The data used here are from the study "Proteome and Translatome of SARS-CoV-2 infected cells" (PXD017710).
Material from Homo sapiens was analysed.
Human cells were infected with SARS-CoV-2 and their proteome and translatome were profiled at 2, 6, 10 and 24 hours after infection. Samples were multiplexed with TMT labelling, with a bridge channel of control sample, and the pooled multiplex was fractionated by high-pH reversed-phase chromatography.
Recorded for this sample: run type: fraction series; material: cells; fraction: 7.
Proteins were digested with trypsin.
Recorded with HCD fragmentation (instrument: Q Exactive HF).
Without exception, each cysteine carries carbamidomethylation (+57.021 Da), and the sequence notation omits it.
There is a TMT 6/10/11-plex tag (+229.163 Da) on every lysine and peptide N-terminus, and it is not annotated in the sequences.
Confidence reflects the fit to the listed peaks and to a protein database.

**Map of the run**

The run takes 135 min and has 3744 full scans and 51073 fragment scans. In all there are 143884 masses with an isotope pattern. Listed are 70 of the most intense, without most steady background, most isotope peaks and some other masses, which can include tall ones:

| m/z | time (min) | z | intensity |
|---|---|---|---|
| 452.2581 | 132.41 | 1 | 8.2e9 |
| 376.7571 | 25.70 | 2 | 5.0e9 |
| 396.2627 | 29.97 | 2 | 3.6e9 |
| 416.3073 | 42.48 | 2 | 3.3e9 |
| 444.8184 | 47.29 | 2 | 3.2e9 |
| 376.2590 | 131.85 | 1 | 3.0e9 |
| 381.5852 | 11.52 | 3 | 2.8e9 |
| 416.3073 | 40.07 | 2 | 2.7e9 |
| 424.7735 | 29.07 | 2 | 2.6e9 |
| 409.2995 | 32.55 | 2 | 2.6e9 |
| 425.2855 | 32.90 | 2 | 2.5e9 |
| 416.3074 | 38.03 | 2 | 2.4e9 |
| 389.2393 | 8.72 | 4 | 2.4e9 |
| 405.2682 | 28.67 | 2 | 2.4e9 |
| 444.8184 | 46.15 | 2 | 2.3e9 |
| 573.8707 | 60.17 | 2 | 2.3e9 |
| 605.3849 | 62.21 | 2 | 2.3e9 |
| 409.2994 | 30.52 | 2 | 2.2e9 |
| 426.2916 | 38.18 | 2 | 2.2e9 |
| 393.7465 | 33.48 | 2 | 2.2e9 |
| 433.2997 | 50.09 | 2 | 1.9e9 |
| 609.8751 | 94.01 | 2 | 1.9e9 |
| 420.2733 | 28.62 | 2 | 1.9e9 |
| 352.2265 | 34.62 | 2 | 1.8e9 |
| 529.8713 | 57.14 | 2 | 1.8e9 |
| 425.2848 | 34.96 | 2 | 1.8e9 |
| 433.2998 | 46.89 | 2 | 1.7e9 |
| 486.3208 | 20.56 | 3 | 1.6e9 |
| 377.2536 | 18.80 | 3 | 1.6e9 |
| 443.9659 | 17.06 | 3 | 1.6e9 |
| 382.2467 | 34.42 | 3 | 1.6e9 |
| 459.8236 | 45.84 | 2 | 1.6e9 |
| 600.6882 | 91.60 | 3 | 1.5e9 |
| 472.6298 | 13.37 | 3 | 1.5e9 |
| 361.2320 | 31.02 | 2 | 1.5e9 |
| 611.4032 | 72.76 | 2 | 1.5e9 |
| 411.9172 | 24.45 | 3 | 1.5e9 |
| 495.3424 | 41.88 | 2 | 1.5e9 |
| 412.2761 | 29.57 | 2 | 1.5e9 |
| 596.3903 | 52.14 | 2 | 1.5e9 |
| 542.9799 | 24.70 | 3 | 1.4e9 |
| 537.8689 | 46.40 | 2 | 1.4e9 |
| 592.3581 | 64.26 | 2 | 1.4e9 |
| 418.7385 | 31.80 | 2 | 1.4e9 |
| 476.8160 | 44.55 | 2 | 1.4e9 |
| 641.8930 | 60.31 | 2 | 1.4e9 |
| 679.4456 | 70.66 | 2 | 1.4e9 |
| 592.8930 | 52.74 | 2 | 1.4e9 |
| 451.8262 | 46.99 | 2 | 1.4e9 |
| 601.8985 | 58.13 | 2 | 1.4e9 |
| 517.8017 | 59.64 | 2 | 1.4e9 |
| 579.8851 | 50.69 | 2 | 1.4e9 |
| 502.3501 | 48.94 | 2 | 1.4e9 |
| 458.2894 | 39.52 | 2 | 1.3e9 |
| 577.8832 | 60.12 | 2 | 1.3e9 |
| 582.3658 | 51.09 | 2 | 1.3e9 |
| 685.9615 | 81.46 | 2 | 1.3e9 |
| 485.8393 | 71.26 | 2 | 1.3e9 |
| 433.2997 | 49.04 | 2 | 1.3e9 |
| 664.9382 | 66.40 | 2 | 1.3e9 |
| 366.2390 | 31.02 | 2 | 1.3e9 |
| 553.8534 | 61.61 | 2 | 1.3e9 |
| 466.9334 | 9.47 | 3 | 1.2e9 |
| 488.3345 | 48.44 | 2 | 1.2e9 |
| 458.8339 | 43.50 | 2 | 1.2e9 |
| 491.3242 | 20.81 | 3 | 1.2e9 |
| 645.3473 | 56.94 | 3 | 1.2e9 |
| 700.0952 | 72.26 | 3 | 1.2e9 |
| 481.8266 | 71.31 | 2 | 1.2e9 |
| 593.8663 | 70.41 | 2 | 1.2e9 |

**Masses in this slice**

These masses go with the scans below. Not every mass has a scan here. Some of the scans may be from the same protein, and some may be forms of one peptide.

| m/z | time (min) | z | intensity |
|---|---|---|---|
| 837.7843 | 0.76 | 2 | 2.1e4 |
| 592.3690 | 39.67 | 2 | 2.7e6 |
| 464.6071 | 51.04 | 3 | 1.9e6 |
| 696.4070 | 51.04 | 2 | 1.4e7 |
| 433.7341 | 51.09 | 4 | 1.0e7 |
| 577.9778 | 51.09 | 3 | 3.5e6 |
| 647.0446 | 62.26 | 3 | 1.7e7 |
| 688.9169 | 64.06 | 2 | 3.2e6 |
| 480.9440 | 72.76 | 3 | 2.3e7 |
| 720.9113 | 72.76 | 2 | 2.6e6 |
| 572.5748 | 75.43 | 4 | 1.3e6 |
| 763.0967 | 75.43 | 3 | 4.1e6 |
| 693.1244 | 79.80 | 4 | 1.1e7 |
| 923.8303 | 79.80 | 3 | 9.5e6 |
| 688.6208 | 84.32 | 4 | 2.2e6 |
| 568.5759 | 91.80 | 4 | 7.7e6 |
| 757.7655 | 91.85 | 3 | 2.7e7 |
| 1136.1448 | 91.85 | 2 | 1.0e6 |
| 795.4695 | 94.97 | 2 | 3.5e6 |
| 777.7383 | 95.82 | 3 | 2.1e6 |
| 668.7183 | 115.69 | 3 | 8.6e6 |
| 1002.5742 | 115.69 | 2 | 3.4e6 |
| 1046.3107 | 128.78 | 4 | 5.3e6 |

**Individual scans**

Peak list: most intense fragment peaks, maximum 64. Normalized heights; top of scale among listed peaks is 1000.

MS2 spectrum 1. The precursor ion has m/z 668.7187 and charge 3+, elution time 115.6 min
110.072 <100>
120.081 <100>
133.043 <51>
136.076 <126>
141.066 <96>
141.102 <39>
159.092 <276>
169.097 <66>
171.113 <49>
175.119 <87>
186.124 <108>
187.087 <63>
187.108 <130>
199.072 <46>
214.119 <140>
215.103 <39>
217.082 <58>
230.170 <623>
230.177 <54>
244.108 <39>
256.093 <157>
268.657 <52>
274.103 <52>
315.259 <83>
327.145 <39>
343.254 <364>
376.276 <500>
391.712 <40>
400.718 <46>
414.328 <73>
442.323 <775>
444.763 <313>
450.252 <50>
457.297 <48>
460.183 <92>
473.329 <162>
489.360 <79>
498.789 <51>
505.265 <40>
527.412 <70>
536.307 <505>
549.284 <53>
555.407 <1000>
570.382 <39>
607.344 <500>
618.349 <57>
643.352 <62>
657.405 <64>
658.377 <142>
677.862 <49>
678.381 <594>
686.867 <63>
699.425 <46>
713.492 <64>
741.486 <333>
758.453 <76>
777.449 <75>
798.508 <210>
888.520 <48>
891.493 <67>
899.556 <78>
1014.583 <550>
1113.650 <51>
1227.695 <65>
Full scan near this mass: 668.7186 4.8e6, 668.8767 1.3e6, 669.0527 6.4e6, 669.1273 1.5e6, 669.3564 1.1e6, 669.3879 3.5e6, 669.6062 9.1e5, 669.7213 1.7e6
What each peak is:
555.407  b3+
442.323  b2+
230.170  tag ion
678.381  y4+
1014.583  b7+
536.307  y2+
376.276  y1+
607.344  y3+
343.254  b1+
741.486  b4+
159.092  imm(W)
798.508  b5+
256.093  int. GTD-H2O
214.119  int. VN
187.108  int. DV-CO
186.124  int. VN-CO
460.183  int. WGTD
315.259  a1+
899.556  b6+
777.449  y5+
414.328  a2+
527.412  a3+
891.493  y6+
1227.695  b9+
713.492  a4+
217.082  int. TD
268.657  y2++
274.103  int. GTD
1113.650  b8+
133.043  imm(C(cam))
171.113  int. VA
199.072  int. TD-H2O
244.108  int. WG
215.103  int. DV
Best candidate: LVIWGTDVNVAACK - 99%
From: DNA replication licensing factor MCM4 (MCM4, P33991)

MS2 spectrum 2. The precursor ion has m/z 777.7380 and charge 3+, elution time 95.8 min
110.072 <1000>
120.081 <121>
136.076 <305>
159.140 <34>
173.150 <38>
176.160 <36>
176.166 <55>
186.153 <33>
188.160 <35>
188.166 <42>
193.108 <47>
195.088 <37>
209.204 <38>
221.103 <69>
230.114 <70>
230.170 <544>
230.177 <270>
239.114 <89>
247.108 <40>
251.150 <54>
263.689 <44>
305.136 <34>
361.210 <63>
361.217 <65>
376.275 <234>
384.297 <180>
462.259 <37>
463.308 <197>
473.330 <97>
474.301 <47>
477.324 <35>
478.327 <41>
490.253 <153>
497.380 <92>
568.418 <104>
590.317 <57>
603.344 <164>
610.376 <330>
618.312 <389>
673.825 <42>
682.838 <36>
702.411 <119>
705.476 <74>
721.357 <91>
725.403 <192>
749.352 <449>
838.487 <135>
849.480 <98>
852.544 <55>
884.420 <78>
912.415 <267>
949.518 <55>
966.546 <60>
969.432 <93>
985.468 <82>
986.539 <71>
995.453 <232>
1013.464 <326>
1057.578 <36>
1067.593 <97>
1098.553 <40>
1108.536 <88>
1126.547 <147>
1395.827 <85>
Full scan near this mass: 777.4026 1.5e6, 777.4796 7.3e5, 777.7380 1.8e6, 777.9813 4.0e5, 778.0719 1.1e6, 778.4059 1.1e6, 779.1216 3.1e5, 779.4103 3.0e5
What each peak is:
110.072  imm(H)
230.170  tag ion
749.352  b4+
618.312  b3+
610.376  y3+
1013.464  b6+
136.076  imm(Y)
912.415  b5+
376.275  y1+
995.453  b6-H2O+
463.308  y2+
725.403  y4+
490.253  b2+
1126.547  b7+
838.487  y5+
120.081  imm(F)
1067.593  y7+
721.357  a4+
239.114  int. HT
1108.536  b7-H2O+
985.468  a6+
884.420  a5+
230.114  int. TQ
221.103  int. HT-H2O
361.210  b1+
966.546  y6+
590.317  a3+
949.518  y6-NH3+
251.150  int. LH
673.825  b9-H2O++
1098.553  a7+
462.259  a2+
Best candidate: MEQMYTLHTQLDFSK selected as M+1 - 99%
From: Rho guanine nucleotide exchange factor 16 (ARHGEF16, Q5VV41)

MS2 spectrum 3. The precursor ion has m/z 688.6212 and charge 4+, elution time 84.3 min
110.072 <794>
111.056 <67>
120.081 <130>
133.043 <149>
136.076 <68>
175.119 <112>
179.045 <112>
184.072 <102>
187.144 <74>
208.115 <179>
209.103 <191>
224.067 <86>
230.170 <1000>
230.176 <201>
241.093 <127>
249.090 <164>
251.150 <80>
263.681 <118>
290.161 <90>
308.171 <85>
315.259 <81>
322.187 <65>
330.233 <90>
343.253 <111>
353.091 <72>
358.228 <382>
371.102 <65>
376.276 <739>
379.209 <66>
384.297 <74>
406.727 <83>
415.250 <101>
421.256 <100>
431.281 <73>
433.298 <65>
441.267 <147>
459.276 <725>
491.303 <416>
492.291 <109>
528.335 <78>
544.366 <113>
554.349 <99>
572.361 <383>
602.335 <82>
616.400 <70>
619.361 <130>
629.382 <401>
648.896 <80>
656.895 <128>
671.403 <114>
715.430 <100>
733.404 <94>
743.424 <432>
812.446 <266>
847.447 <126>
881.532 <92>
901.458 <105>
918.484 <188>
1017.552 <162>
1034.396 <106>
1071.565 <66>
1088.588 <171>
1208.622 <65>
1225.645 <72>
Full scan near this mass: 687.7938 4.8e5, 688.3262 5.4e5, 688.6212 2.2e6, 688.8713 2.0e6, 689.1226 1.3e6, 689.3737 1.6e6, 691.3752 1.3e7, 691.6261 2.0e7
What each peak is:
230.170  tag ion
110.072  imm(H)
376.276  y1+
459.276  b2+
743.424  b5+
491.303  y2+
629.382  b4+
572.361  b3+
358.228  b1+
812.446  b6+
209.103  int. HA
918.484  y6+
1088.588  y8+
1017.552  y7+
133.043  imm(C(cam))
441.267  b2-H2O+
619.361  y3+
241.093  int. GNS(-h2o)
847.447  y5+
544.366  a3+
901.458  y6-NH3+
184.072  int. NS(-h2o)
715.430  a5+
421.256  int. GLIH
554.349  b3-H2O+
733.404  y4+
330.233  a1+
308.171  int. HAV
602.335  y3-NH3+
251.150  int. IH
431.281  a2+
1225.645  y9+
1071.565  y8-NH3+
379.209  int. HAVA
322.187  int. IHA
1208.622  y9-NH3+
Best candidate: QTIGNS(-h2o)CGTIGLIHAVANNQDK - 85% / none of these - 15%
From: Ubiquitin carboxyl-terminal hydrolase isozyme L1 (UCHL1, P09936)

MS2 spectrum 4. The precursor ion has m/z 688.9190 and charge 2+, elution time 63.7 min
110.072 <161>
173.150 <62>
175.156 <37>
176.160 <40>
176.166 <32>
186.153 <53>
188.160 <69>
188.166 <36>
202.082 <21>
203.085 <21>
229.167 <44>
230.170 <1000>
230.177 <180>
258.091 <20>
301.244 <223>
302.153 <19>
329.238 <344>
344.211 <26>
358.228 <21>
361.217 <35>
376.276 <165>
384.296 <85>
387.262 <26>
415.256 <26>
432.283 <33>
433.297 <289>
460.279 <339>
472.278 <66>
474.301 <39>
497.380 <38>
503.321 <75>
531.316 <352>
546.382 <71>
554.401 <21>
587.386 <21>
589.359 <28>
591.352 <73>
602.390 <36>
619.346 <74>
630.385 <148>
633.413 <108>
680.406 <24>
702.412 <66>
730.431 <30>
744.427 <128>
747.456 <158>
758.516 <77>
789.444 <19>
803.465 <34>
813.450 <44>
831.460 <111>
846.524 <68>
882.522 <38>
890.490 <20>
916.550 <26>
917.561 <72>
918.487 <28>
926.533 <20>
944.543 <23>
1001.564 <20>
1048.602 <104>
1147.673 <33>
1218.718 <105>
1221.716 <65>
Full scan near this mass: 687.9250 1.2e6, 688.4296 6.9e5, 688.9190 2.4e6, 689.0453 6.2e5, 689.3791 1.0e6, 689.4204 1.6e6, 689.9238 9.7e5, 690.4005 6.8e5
What each peak is:
230.170  tag ion
531.316  b3+
329.238  b1+
460.279  b2+
433.297  y2+
301.244  a1+
376.276  y1+
747.456  y5+
630.385  b4+
744.427  b5+
831.460  b6+
633.413  y4+
1048.602  y8+
503.321  a3+
917.561  y7+
546.382  y3+
846.524  y6+
813.450  b6-H2O+
602.390  a4+
803.465  a6+
432.283  a2+
730.431  y5-NH3+
916.550  a7+
415.256  y6-NH3++
680.406  precursor-NH3++
944.543  b7+
203.085  int. MA
202.082  int. NS
1001.564  b8+
926.533  b7-H2O+
302.153  int. MAV
Best candidate: VMAVNSIGK - 99%
From: Neuronal cell adhesion molecule (NRCAM, Q92823)

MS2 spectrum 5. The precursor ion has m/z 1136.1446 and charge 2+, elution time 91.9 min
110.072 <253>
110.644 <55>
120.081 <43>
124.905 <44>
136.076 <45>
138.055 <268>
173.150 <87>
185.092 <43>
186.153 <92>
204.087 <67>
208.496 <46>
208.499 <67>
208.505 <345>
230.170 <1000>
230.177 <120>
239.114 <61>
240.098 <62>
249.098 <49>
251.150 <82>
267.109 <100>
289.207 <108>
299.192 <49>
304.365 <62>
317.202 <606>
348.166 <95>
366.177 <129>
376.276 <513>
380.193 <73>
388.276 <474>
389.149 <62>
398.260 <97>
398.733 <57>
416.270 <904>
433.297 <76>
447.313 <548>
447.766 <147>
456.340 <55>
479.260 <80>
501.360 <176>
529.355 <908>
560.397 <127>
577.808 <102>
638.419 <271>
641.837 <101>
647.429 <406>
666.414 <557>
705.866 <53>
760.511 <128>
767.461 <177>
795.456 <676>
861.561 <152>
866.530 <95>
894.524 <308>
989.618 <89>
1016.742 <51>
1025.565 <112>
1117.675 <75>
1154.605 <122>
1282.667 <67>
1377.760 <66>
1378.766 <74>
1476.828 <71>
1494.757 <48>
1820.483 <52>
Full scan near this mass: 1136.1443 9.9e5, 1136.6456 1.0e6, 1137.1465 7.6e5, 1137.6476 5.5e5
What each peak is:
230.170  tag ion
529.355  b3+
416.270  b2+
795.456  b5+
317.202  b1+
666.414  b4+
447.313  y2+
376.276  y1+
388.276  a2+
647.429  y4+
894.524  b6+
638.419  a4+
110.072  imm(H)
767.461  a5+
501.360  a3+
861.561  y6+
366.177  int. HEV
760.511  y5+
560.397  y3+
1154.605  b8+
1025.565  b7+
289.207  a1+
577.808  b8++
641.837  b9++
267.109  int. HE
398.260  b2-H2O+
348.166  int. HEV-H2O
866.530  a6+
989.618  y7+
251.150  int. LH
479.260  int. VLHE
1117.675  y8+
1378.766  y10+ iso1
380.193  int. LHE
1476.828  y11+
1282.667  b9+
1377.760  y10+
389.149  int. MEQ
239.114  int. HE-CO
705.866  b10++
249.098  int. HE-H2O
1494.757  b11-NH3+
Best candidate: SVLHEVMEQQTLSIAK - 99%
From: DNA replication licensing factor MCM4 (MCM4, P33991)

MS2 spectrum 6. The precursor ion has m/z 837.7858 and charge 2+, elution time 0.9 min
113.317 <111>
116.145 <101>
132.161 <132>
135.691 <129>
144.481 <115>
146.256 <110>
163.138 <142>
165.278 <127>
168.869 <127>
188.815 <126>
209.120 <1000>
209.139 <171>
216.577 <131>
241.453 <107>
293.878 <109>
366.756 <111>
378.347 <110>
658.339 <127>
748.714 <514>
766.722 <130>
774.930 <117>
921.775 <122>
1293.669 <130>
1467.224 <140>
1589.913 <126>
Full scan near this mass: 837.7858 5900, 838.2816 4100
What each peak is: no assignments
Best candidate: unassigned

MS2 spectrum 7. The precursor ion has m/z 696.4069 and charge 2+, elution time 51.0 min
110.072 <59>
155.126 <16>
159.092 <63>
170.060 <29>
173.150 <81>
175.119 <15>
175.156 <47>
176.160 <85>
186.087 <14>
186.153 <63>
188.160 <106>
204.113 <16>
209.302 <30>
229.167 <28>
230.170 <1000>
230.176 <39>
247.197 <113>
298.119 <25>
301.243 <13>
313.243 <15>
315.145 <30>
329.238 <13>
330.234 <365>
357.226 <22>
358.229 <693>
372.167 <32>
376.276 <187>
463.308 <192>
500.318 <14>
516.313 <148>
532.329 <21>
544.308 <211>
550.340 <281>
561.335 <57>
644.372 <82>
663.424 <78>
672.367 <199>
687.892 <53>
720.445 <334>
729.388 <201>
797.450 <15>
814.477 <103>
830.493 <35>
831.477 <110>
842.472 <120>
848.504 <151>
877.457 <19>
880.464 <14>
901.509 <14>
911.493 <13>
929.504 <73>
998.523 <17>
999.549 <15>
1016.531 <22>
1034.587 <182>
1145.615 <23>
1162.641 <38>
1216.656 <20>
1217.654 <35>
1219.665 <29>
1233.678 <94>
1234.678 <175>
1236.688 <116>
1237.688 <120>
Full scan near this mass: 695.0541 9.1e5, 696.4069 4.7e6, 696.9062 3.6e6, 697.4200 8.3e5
What each peak is:
230.170  tag ion
358.229  b1+
330.234  a1+
720.445  y5+
550.340  y3+
544.308  b2+
729.388  b4+
672.367  b3+
463.308  y2+
376.276  y1+
1034.587  y7+
848.504  y6+
516.313  a2+
842.472  b5+
831.477  y6-NH3+
814.477  a5+
644.372  a3+
663.424  y4+
929.504  b6+
159.092  imm(W)
687.892  precursor-NH3++
830.493  y6-H2O+
372.167  int. WQG
315.145  int. WQ
1016.531  b7+
532.329  y3-H2O+
998.523  b7-H2O+
901.509  a6+
186.087  int. QG
911.493  b6-H2O+
Best candidate: QWQGLSSK - 99%
From: Rho guanine nucleotide exchange factor 16 (ARHGEF16, Q5VV41)

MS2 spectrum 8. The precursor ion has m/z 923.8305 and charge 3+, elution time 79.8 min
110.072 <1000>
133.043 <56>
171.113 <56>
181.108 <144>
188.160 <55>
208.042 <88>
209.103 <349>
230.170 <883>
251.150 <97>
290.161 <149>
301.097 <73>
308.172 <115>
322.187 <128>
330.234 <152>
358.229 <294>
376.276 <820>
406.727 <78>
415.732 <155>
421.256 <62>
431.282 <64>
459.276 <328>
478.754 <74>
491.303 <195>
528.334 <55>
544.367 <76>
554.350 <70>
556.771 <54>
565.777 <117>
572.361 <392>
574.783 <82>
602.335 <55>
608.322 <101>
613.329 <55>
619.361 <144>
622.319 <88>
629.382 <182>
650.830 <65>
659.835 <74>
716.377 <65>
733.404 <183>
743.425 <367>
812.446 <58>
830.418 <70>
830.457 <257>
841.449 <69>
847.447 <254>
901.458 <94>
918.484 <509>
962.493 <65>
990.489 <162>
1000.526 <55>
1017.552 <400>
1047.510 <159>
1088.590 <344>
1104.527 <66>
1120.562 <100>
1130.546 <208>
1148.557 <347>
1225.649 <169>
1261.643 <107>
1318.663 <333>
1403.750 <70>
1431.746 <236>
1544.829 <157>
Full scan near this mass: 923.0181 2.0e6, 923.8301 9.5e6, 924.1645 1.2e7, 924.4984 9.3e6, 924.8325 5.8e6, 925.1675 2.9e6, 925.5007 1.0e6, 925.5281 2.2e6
Compared with scan 3, this peptide measures about 18.01 Da heavier. The peaks in common include scan 3's y2+, y3+, y4+, y5+, y6+, y7+, y8+ and y9+. Moved by the same mass: that scan's b6+ to 830.457.
What each peak is:
110.072  imm(H)
230.170  tag ion
376.276  y1+
918.484  y6+
1017.552  y7+
572.361  b3+
743.425  b5+
209.103  int. HA
1148.557  b9+
1088.590  y8+
1318.663  b11+
459.276  b2+
358.229  b1+
830.457  b6+
847.447  y5+
1431.746  b12+
1130.546  b9-H2O+
491.303  y2+
733.404  y4+
629.382  b4+
1225.649  y9+
990.489  b7+
1047.510  b8+
1544.829  b13+
330.234  a1+
181.108  int. HA-CO
619.361  y3+
322.187  int. IHA
308.172  int. HAV
1261.643  b10+
1120.562  a9+
251.150  int. IH
901.458  y6-NH3+
544.367  a3+
1403.750  a12+
830.418  y5-NH3+
554.350  b3-H2O+
841.449  b14++
716.377  y4-NH3+
962.493  a7+
431.282  a2+
421.256  int. GLIH
812.446  b6-H2O+
171.113  int. IG
133.043  imm(C(cam))
613.329  y9++
602.335  y3-NH3+
1000.526  y7-NH3+
Best candidate: QTIGNSCGTIGLIHAVANNQDK - 99%
From: Ubiquitin carboxyl-terminal hydrolase isozyme L1 (UCHL1, P09936)

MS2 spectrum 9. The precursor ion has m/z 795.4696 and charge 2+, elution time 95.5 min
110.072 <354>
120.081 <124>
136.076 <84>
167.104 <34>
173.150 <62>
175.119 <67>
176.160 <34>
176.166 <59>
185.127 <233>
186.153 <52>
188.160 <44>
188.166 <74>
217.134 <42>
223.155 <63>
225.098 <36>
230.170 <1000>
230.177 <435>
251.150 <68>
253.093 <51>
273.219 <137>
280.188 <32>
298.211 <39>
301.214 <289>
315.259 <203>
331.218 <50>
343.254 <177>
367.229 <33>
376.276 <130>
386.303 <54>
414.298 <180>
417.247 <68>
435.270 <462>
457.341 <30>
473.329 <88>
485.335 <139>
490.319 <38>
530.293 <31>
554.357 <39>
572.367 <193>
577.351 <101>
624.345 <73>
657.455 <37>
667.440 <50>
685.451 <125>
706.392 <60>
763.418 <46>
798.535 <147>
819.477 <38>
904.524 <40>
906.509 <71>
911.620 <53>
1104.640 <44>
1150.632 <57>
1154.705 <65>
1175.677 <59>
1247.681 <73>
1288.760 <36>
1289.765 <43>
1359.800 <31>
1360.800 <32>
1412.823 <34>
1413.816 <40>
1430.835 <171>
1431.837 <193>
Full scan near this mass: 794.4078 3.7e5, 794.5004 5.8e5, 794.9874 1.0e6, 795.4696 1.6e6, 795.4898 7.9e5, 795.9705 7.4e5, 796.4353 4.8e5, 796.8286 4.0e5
What each peak is:
230.170  tag ion
315.259  a1+
343.254  b1+
376.276  y1+
120.081  imm(F)
577.351  y3+
1247.681  y9+
624.345  y9++
906.509  y6+
706.392  y4+
1150.632  y8+
490.319  y2+
819.477  y5+
Best candidate: IPPFSLESNK - 99%
From: Polymerase delta-interacting protein 2 (POLDIP2, Q9Y2S7)

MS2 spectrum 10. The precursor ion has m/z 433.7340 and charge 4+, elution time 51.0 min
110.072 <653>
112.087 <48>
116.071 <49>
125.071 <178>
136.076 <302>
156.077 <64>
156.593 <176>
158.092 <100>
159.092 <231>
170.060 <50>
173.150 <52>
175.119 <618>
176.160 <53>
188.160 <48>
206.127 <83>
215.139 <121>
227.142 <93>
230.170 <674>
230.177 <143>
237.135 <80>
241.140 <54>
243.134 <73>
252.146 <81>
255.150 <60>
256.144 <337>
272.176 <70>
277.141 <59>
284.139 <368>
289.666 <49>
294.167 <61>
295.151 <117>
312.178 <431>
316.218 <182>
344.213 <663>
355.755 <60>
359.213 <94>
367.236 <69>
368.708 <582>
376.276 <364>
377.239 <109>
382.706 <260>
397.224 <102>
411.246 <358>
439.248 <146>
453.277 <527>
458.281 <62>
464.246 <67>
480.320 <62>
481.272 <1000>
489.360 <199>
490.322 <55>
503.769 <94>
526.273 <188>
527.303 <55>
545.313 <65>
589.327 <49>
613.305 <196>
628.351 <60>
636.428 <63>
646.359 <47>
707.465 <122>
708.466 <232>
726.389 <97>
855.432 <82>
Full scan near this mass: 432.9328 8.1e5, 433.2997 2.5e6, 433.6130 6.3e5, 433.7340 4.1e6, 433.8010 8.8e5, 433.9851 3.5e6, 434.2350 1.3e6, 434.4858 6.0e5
What each peak is:
481.272  b2+
230.170  tag ion
344.213  b1+
110.072  imm(H)
175.119  y1+
453.277  a2+
312.178  y2+
284.139  int. PW
411.246  y3+
256.144  int. PW-CO
382.706  b4++
159.092  imm(W)
613.305  y5+
526.273  y4+
316.218  a1+
156.593  y2++
439.248  b5++
215.139  int. LE-CO
295.151  y2-NH3+
397.224  int. PWL
158.092  y1-NH3+
726.389  y6+
503.769  b6++
206.127  y3++
855.432  y7+
237.135  int. VH
243.134  int. LE
464.246  b2-NH3+
294.167  y2-H2O+
241.140  b2++
289.666  b3++
112.087  imm(R-NH3)
Best candidate: NHPWLELSDVHR - 99%
From: Polymerase delta-interacting protein 2 (POLDIP2, Q9Y2S7)

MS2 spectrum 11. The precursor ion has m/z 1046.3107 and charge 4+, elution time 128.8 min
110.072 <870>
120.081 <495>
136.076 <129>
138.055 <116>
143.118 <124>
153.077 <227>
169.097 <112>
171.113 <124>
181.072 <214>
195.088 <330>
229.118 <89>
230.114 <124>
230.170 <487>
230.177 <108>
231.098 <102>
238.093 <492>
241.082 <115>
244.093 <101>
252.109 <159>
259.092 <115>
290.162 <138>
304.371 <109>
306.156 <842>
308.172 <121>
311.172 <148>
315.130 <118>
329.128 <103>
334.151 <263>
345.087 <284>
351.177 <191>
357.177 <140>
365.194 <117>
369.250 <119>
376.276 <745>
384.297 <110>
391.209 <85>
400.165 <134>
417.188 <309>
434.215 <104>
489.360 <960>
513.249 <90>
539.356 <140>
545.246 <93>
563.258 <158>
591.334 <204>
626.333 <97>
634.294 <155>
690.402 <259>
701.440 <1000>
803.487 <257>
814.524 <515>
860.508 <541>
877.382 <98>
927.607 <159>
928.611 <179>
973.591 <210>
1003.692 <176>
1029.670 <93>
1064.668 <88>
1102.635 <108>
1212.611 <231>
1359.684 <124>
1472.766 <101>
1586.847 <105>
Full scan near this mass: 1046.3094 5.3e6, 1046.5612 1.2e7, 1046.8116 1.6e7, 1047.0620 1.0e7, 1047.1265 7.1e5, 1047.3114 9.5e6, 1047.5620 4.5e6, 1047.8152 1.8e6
What each peak is:
110.072  imm(H)
860.508  b6+
120.081  imm(F)
230.170  tag ion
690.402  b4+
803.487  b5+
1212.611  y10+
973.591  b7+
591.334  b3+
400.165  int. APAC
1359.684  y11+
1102.635  b8+
329.128  int. PAC
1472.766  y12+
626.333  int. PACALL
513.249  int. PACAL
Best candidate: FVDVLGLEEESLGSVPAPACALLLLFPLTAQHENFR - 90%
From: Ubiquitin carboxyl-terminal hydrolase isozyme L1 (UCHL1, P09936)

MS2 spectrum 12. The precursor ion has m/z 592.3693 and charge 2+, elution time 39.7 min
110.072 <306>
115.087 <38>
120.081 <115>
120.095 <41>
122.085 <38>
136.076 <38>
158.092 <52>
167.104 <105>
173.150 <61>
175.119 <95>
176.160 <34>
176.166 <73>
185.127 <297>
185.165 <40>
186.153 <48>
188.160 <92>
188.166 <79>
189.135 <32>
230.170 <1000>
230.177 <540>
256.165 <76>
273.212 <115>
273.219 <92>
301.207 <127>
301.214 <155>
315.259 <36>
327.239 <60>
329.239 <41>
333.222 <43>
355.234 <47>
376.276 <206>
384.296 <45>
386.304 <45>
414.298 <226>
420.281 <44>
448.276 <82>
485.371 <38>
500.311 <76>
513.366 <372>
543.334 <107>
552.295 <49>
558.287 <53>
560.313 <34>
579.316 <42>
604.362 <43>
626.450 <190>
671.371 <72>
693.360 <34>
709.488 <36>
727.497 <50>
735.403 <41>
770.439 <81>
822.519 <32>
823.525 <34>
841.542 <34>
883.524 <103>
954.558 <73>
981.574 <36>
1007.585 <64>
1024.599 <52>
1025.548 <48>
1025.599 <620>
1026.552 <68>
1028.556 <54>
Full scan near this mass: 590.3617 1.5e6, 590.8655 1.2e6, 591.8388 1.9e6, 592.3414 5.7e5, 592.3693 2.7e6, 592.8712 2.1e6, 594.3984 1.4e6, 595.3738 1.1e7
What each peak is: no assignments
Best candidate: none found

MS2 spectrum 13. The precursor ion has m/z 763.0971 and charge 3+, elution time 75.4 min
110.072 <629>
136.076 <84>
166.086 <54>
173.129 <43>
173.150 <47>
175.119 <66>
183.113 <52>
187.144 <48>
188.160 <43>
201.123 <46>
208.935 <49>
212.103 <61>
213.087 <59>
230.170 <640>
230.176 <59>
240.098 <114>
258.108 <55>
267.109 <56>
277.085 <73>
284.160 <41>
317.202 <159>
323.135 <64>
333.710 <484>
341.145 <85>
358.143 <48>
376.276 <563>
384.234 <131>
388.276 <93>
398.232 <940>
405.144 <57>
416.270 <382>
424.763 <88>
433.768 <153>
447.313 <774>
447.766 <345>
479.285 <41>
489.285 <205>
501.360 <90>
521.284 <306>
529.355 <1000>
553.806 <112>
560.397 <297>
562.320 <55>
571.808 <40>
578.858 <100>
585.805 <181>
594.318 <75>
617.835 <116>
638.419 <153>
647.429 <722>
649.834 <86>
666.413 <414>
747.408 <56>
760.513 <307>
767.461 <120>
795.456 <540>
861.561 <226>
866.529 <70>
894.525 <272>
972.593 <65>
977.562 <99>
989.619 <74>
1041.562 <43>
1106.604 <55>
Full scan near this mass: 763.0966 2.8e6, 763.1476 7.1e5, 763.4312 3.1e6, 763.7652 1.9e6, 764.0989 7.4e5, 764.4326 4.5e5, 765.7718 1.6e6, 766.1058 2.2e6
Compared with scan 5, the neutral mass is about 15.99 Da heavier. Shared peaks include scan 5's b6+, y1+, y2+, y3+, y4+, y5+, y6+ and y7+. Shifted by that mass, divided by the ion's charge: scan 5's b7+ to 1041.562, b8++ to 585.805, b9++ to 649.834.
What each peak is:
529.355  b3+
398.232  b5++
447.313  y2+
647.429  y4+
230.170  tag ion
110.072  imm(H)
376.276  y1+
795.456  b5+
333.710  b4++
666.413  b4+
416.270  b2+
447.766  b6++
760.513  y5+
521.284  b7++
560.397  y3+
894.525  b6+
861.561  y6+
585.805  b8++
317.202  b1+
638.419  a4+
767.461  a5+
240.098  int. EQ-H2O
977.562  b7-CH4SO+
388.276  a2+
501.360  a3+
649.834  b9++
989.619  y7+
277.085  int. M(ox)E
866.529  a6+
972.593  y7-NH3+
405.144  int. M(ox)EQ
267.109  int. HE
258.108  int. EQ
1106.604  b8-CH4SO+
183.113  int. LS-H2O
201.123  int. LS
1041.562  b7+
173.129  int. LS-CO
Best candidate: SVLHEVM(ox)EQQTLSIAK - 99%
From: DNA replication licensing factor MCM4 (MCM4, P33991)

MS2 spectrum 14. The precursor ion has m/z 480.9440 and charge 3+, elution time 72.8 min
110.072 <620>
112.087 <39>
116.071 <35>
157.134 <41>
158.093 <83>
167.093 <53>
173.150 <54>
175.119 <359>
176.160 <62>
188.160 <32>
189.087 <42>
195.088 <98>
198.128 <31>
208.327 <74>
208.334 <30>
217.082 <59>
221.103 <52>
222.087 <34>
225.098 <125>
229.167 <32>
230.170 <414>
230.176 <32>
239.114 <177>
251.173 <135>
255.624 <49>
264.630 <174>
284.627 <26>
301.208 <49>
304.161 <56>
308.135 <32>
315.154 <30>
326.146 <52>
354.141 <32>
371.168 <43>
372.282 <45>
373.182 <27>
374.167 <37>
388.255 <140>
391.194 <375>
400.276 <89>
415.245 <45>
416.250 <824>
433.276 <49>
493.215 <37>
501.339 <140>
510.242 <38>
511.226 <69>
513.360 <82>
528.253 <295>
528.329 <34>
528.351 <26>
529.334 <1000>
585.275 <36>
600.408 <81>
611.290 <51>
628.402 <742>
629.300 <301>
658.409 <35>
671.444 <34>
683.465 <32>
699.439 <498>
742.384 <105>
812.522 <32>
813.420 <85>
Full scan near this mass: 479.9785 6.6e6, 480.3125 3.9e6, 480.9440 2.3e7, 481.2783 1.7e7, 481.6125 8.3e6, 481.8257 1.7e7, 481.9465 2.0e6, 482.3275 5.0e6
What each peak is:
529.334  b2+
416.250  b1+
628.402  b3+
110.072  imm(H)
699.439  b4+
230.170  tag ion
391.194  y3+
175.119  y1+
629.300  y5+
528.253  y4+
239.114  int. TH
264.630  y4++
388.255  a1+
501.339  a2+
225.098  int. HS
742.384  y6+
813.420  y7+
158.093  y1-NH3+
600.408  a3+
511.226  y4-NH3+
217.082  int. SE
304.161  y2+
221.103  int. TH-H2O
326.146  int. THS
611.290  y5-H2O+
255.624  y4-H2O++
189.087  int. SE-CO
112.087  imm(R-NH3)
510.242  y4-H2O+
374.167  y3-NH3+
671.444  a4+
354.141  int. HSE
812.522  b5+
308.135  int. THS-H2O
315.154  y5++
373.182  y3-H2O+
Best candidate: WIVALTHSER - 99%
From: Rho guanine nucleotide exchange factor 16 (ARHGEF16, Q5VV41)

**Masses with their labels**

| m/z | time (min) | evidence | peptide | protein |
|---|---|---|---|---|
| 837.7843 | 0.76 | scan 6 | no label | - |
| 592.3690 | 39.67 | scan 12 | no label | - |
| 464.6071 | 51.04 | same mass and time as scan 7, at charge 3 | QWQGLSSK | ARHGEF16 |
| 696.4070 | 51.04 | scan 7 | QWQGLSSK | ARHGEF16 |
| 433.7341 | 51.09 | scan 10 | NHPWLELSDVHR | POLDIP2 |
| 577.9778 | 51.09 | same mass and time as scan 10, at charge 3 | NHPWLELSDVHR | POLDIP2 |
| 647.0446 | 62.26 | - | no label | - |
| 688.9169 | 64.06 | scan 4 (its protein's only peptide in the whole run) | VMAVNSIGK | NRCAM (rests on one peptide) |
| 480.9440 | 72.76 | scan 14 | WIVALTHSER | ARHGEF16 |
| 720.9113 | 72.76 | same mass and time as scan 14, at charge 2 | WIVALTHSER | ARHGEF16 |
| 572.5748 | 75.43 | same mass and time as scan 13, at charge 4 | SVLHEVM(ox)EQQTLSIAK | MCM4 |
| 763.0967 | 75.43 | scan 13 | SVLHEVM(ox)EQQTLSIAK | MCM4 |
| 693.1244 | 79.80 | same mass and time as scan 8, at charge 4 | QTIGNSCGTIGLIHAVANNQDK | UCHL1 |
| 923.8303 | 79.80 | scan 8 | QTIGNSCGTIGLIHAVANNQDK | UCHL1 |
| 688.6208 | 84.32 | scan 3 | QTIGNS(-h2o)CGTIGLIHAVANNQDK | UCHL1 |
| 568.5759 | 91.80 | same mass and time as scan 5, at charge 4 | SVLHEVMEQQTLSIAK | MCM4 |
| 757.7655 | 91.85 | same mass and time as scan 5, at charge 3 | SVLHEVMEQQTLSIAK | MCM4 |
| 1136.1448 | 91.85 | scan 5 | SVLHEVMEQQTLSIAK | MCM4 |
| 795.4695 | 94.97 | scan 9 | IPPFSLESNK | POLDIP2 |
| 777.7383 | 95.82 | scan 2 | MEQMYTLHTQLDFSK selected as M+1 | ARHGEF16 |
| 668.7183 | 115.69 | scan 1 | LVIWGTDVNVAACK | MCM4 |
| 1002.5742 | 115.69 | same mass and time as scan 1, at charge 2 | LVIWGTDVNVAACK | MCM4 |
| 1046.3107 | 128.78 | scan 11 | FVDVLGLEEESLGSVPAPACALLLLFPLTAQHENFR | UCHL1 |

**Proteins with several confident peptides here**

- Scans 1, 5 and 13: 2 peptides of DNA replication licensing factor MCM4 (MCM4, P33991). These scans cover residues 150-163 and 585-600 of its 863 residues.
- Scans 2, 7 and 14: 3 peptides of Rho guanine nucleotide exchange factor 16 (ARHGEF16, Q5VV41). These scans cover residues 475-489 and 611-628 of its 709 residues.
- Scans 3, 8 and 11: 2 peptides of Ubiquitin carboxyl-terminal hydrolase isozyme L1 (UCHL1, P09936). These scans cover residues 28-63 and 84-105 of its 223 residues.
- Scans 9 and 10: 2 peptides of Polymerase delta-interacting protein 2 (POLDIP2, Q9Y2S7). These scans cover residues 224-235 and 348-357 of its 368 residues.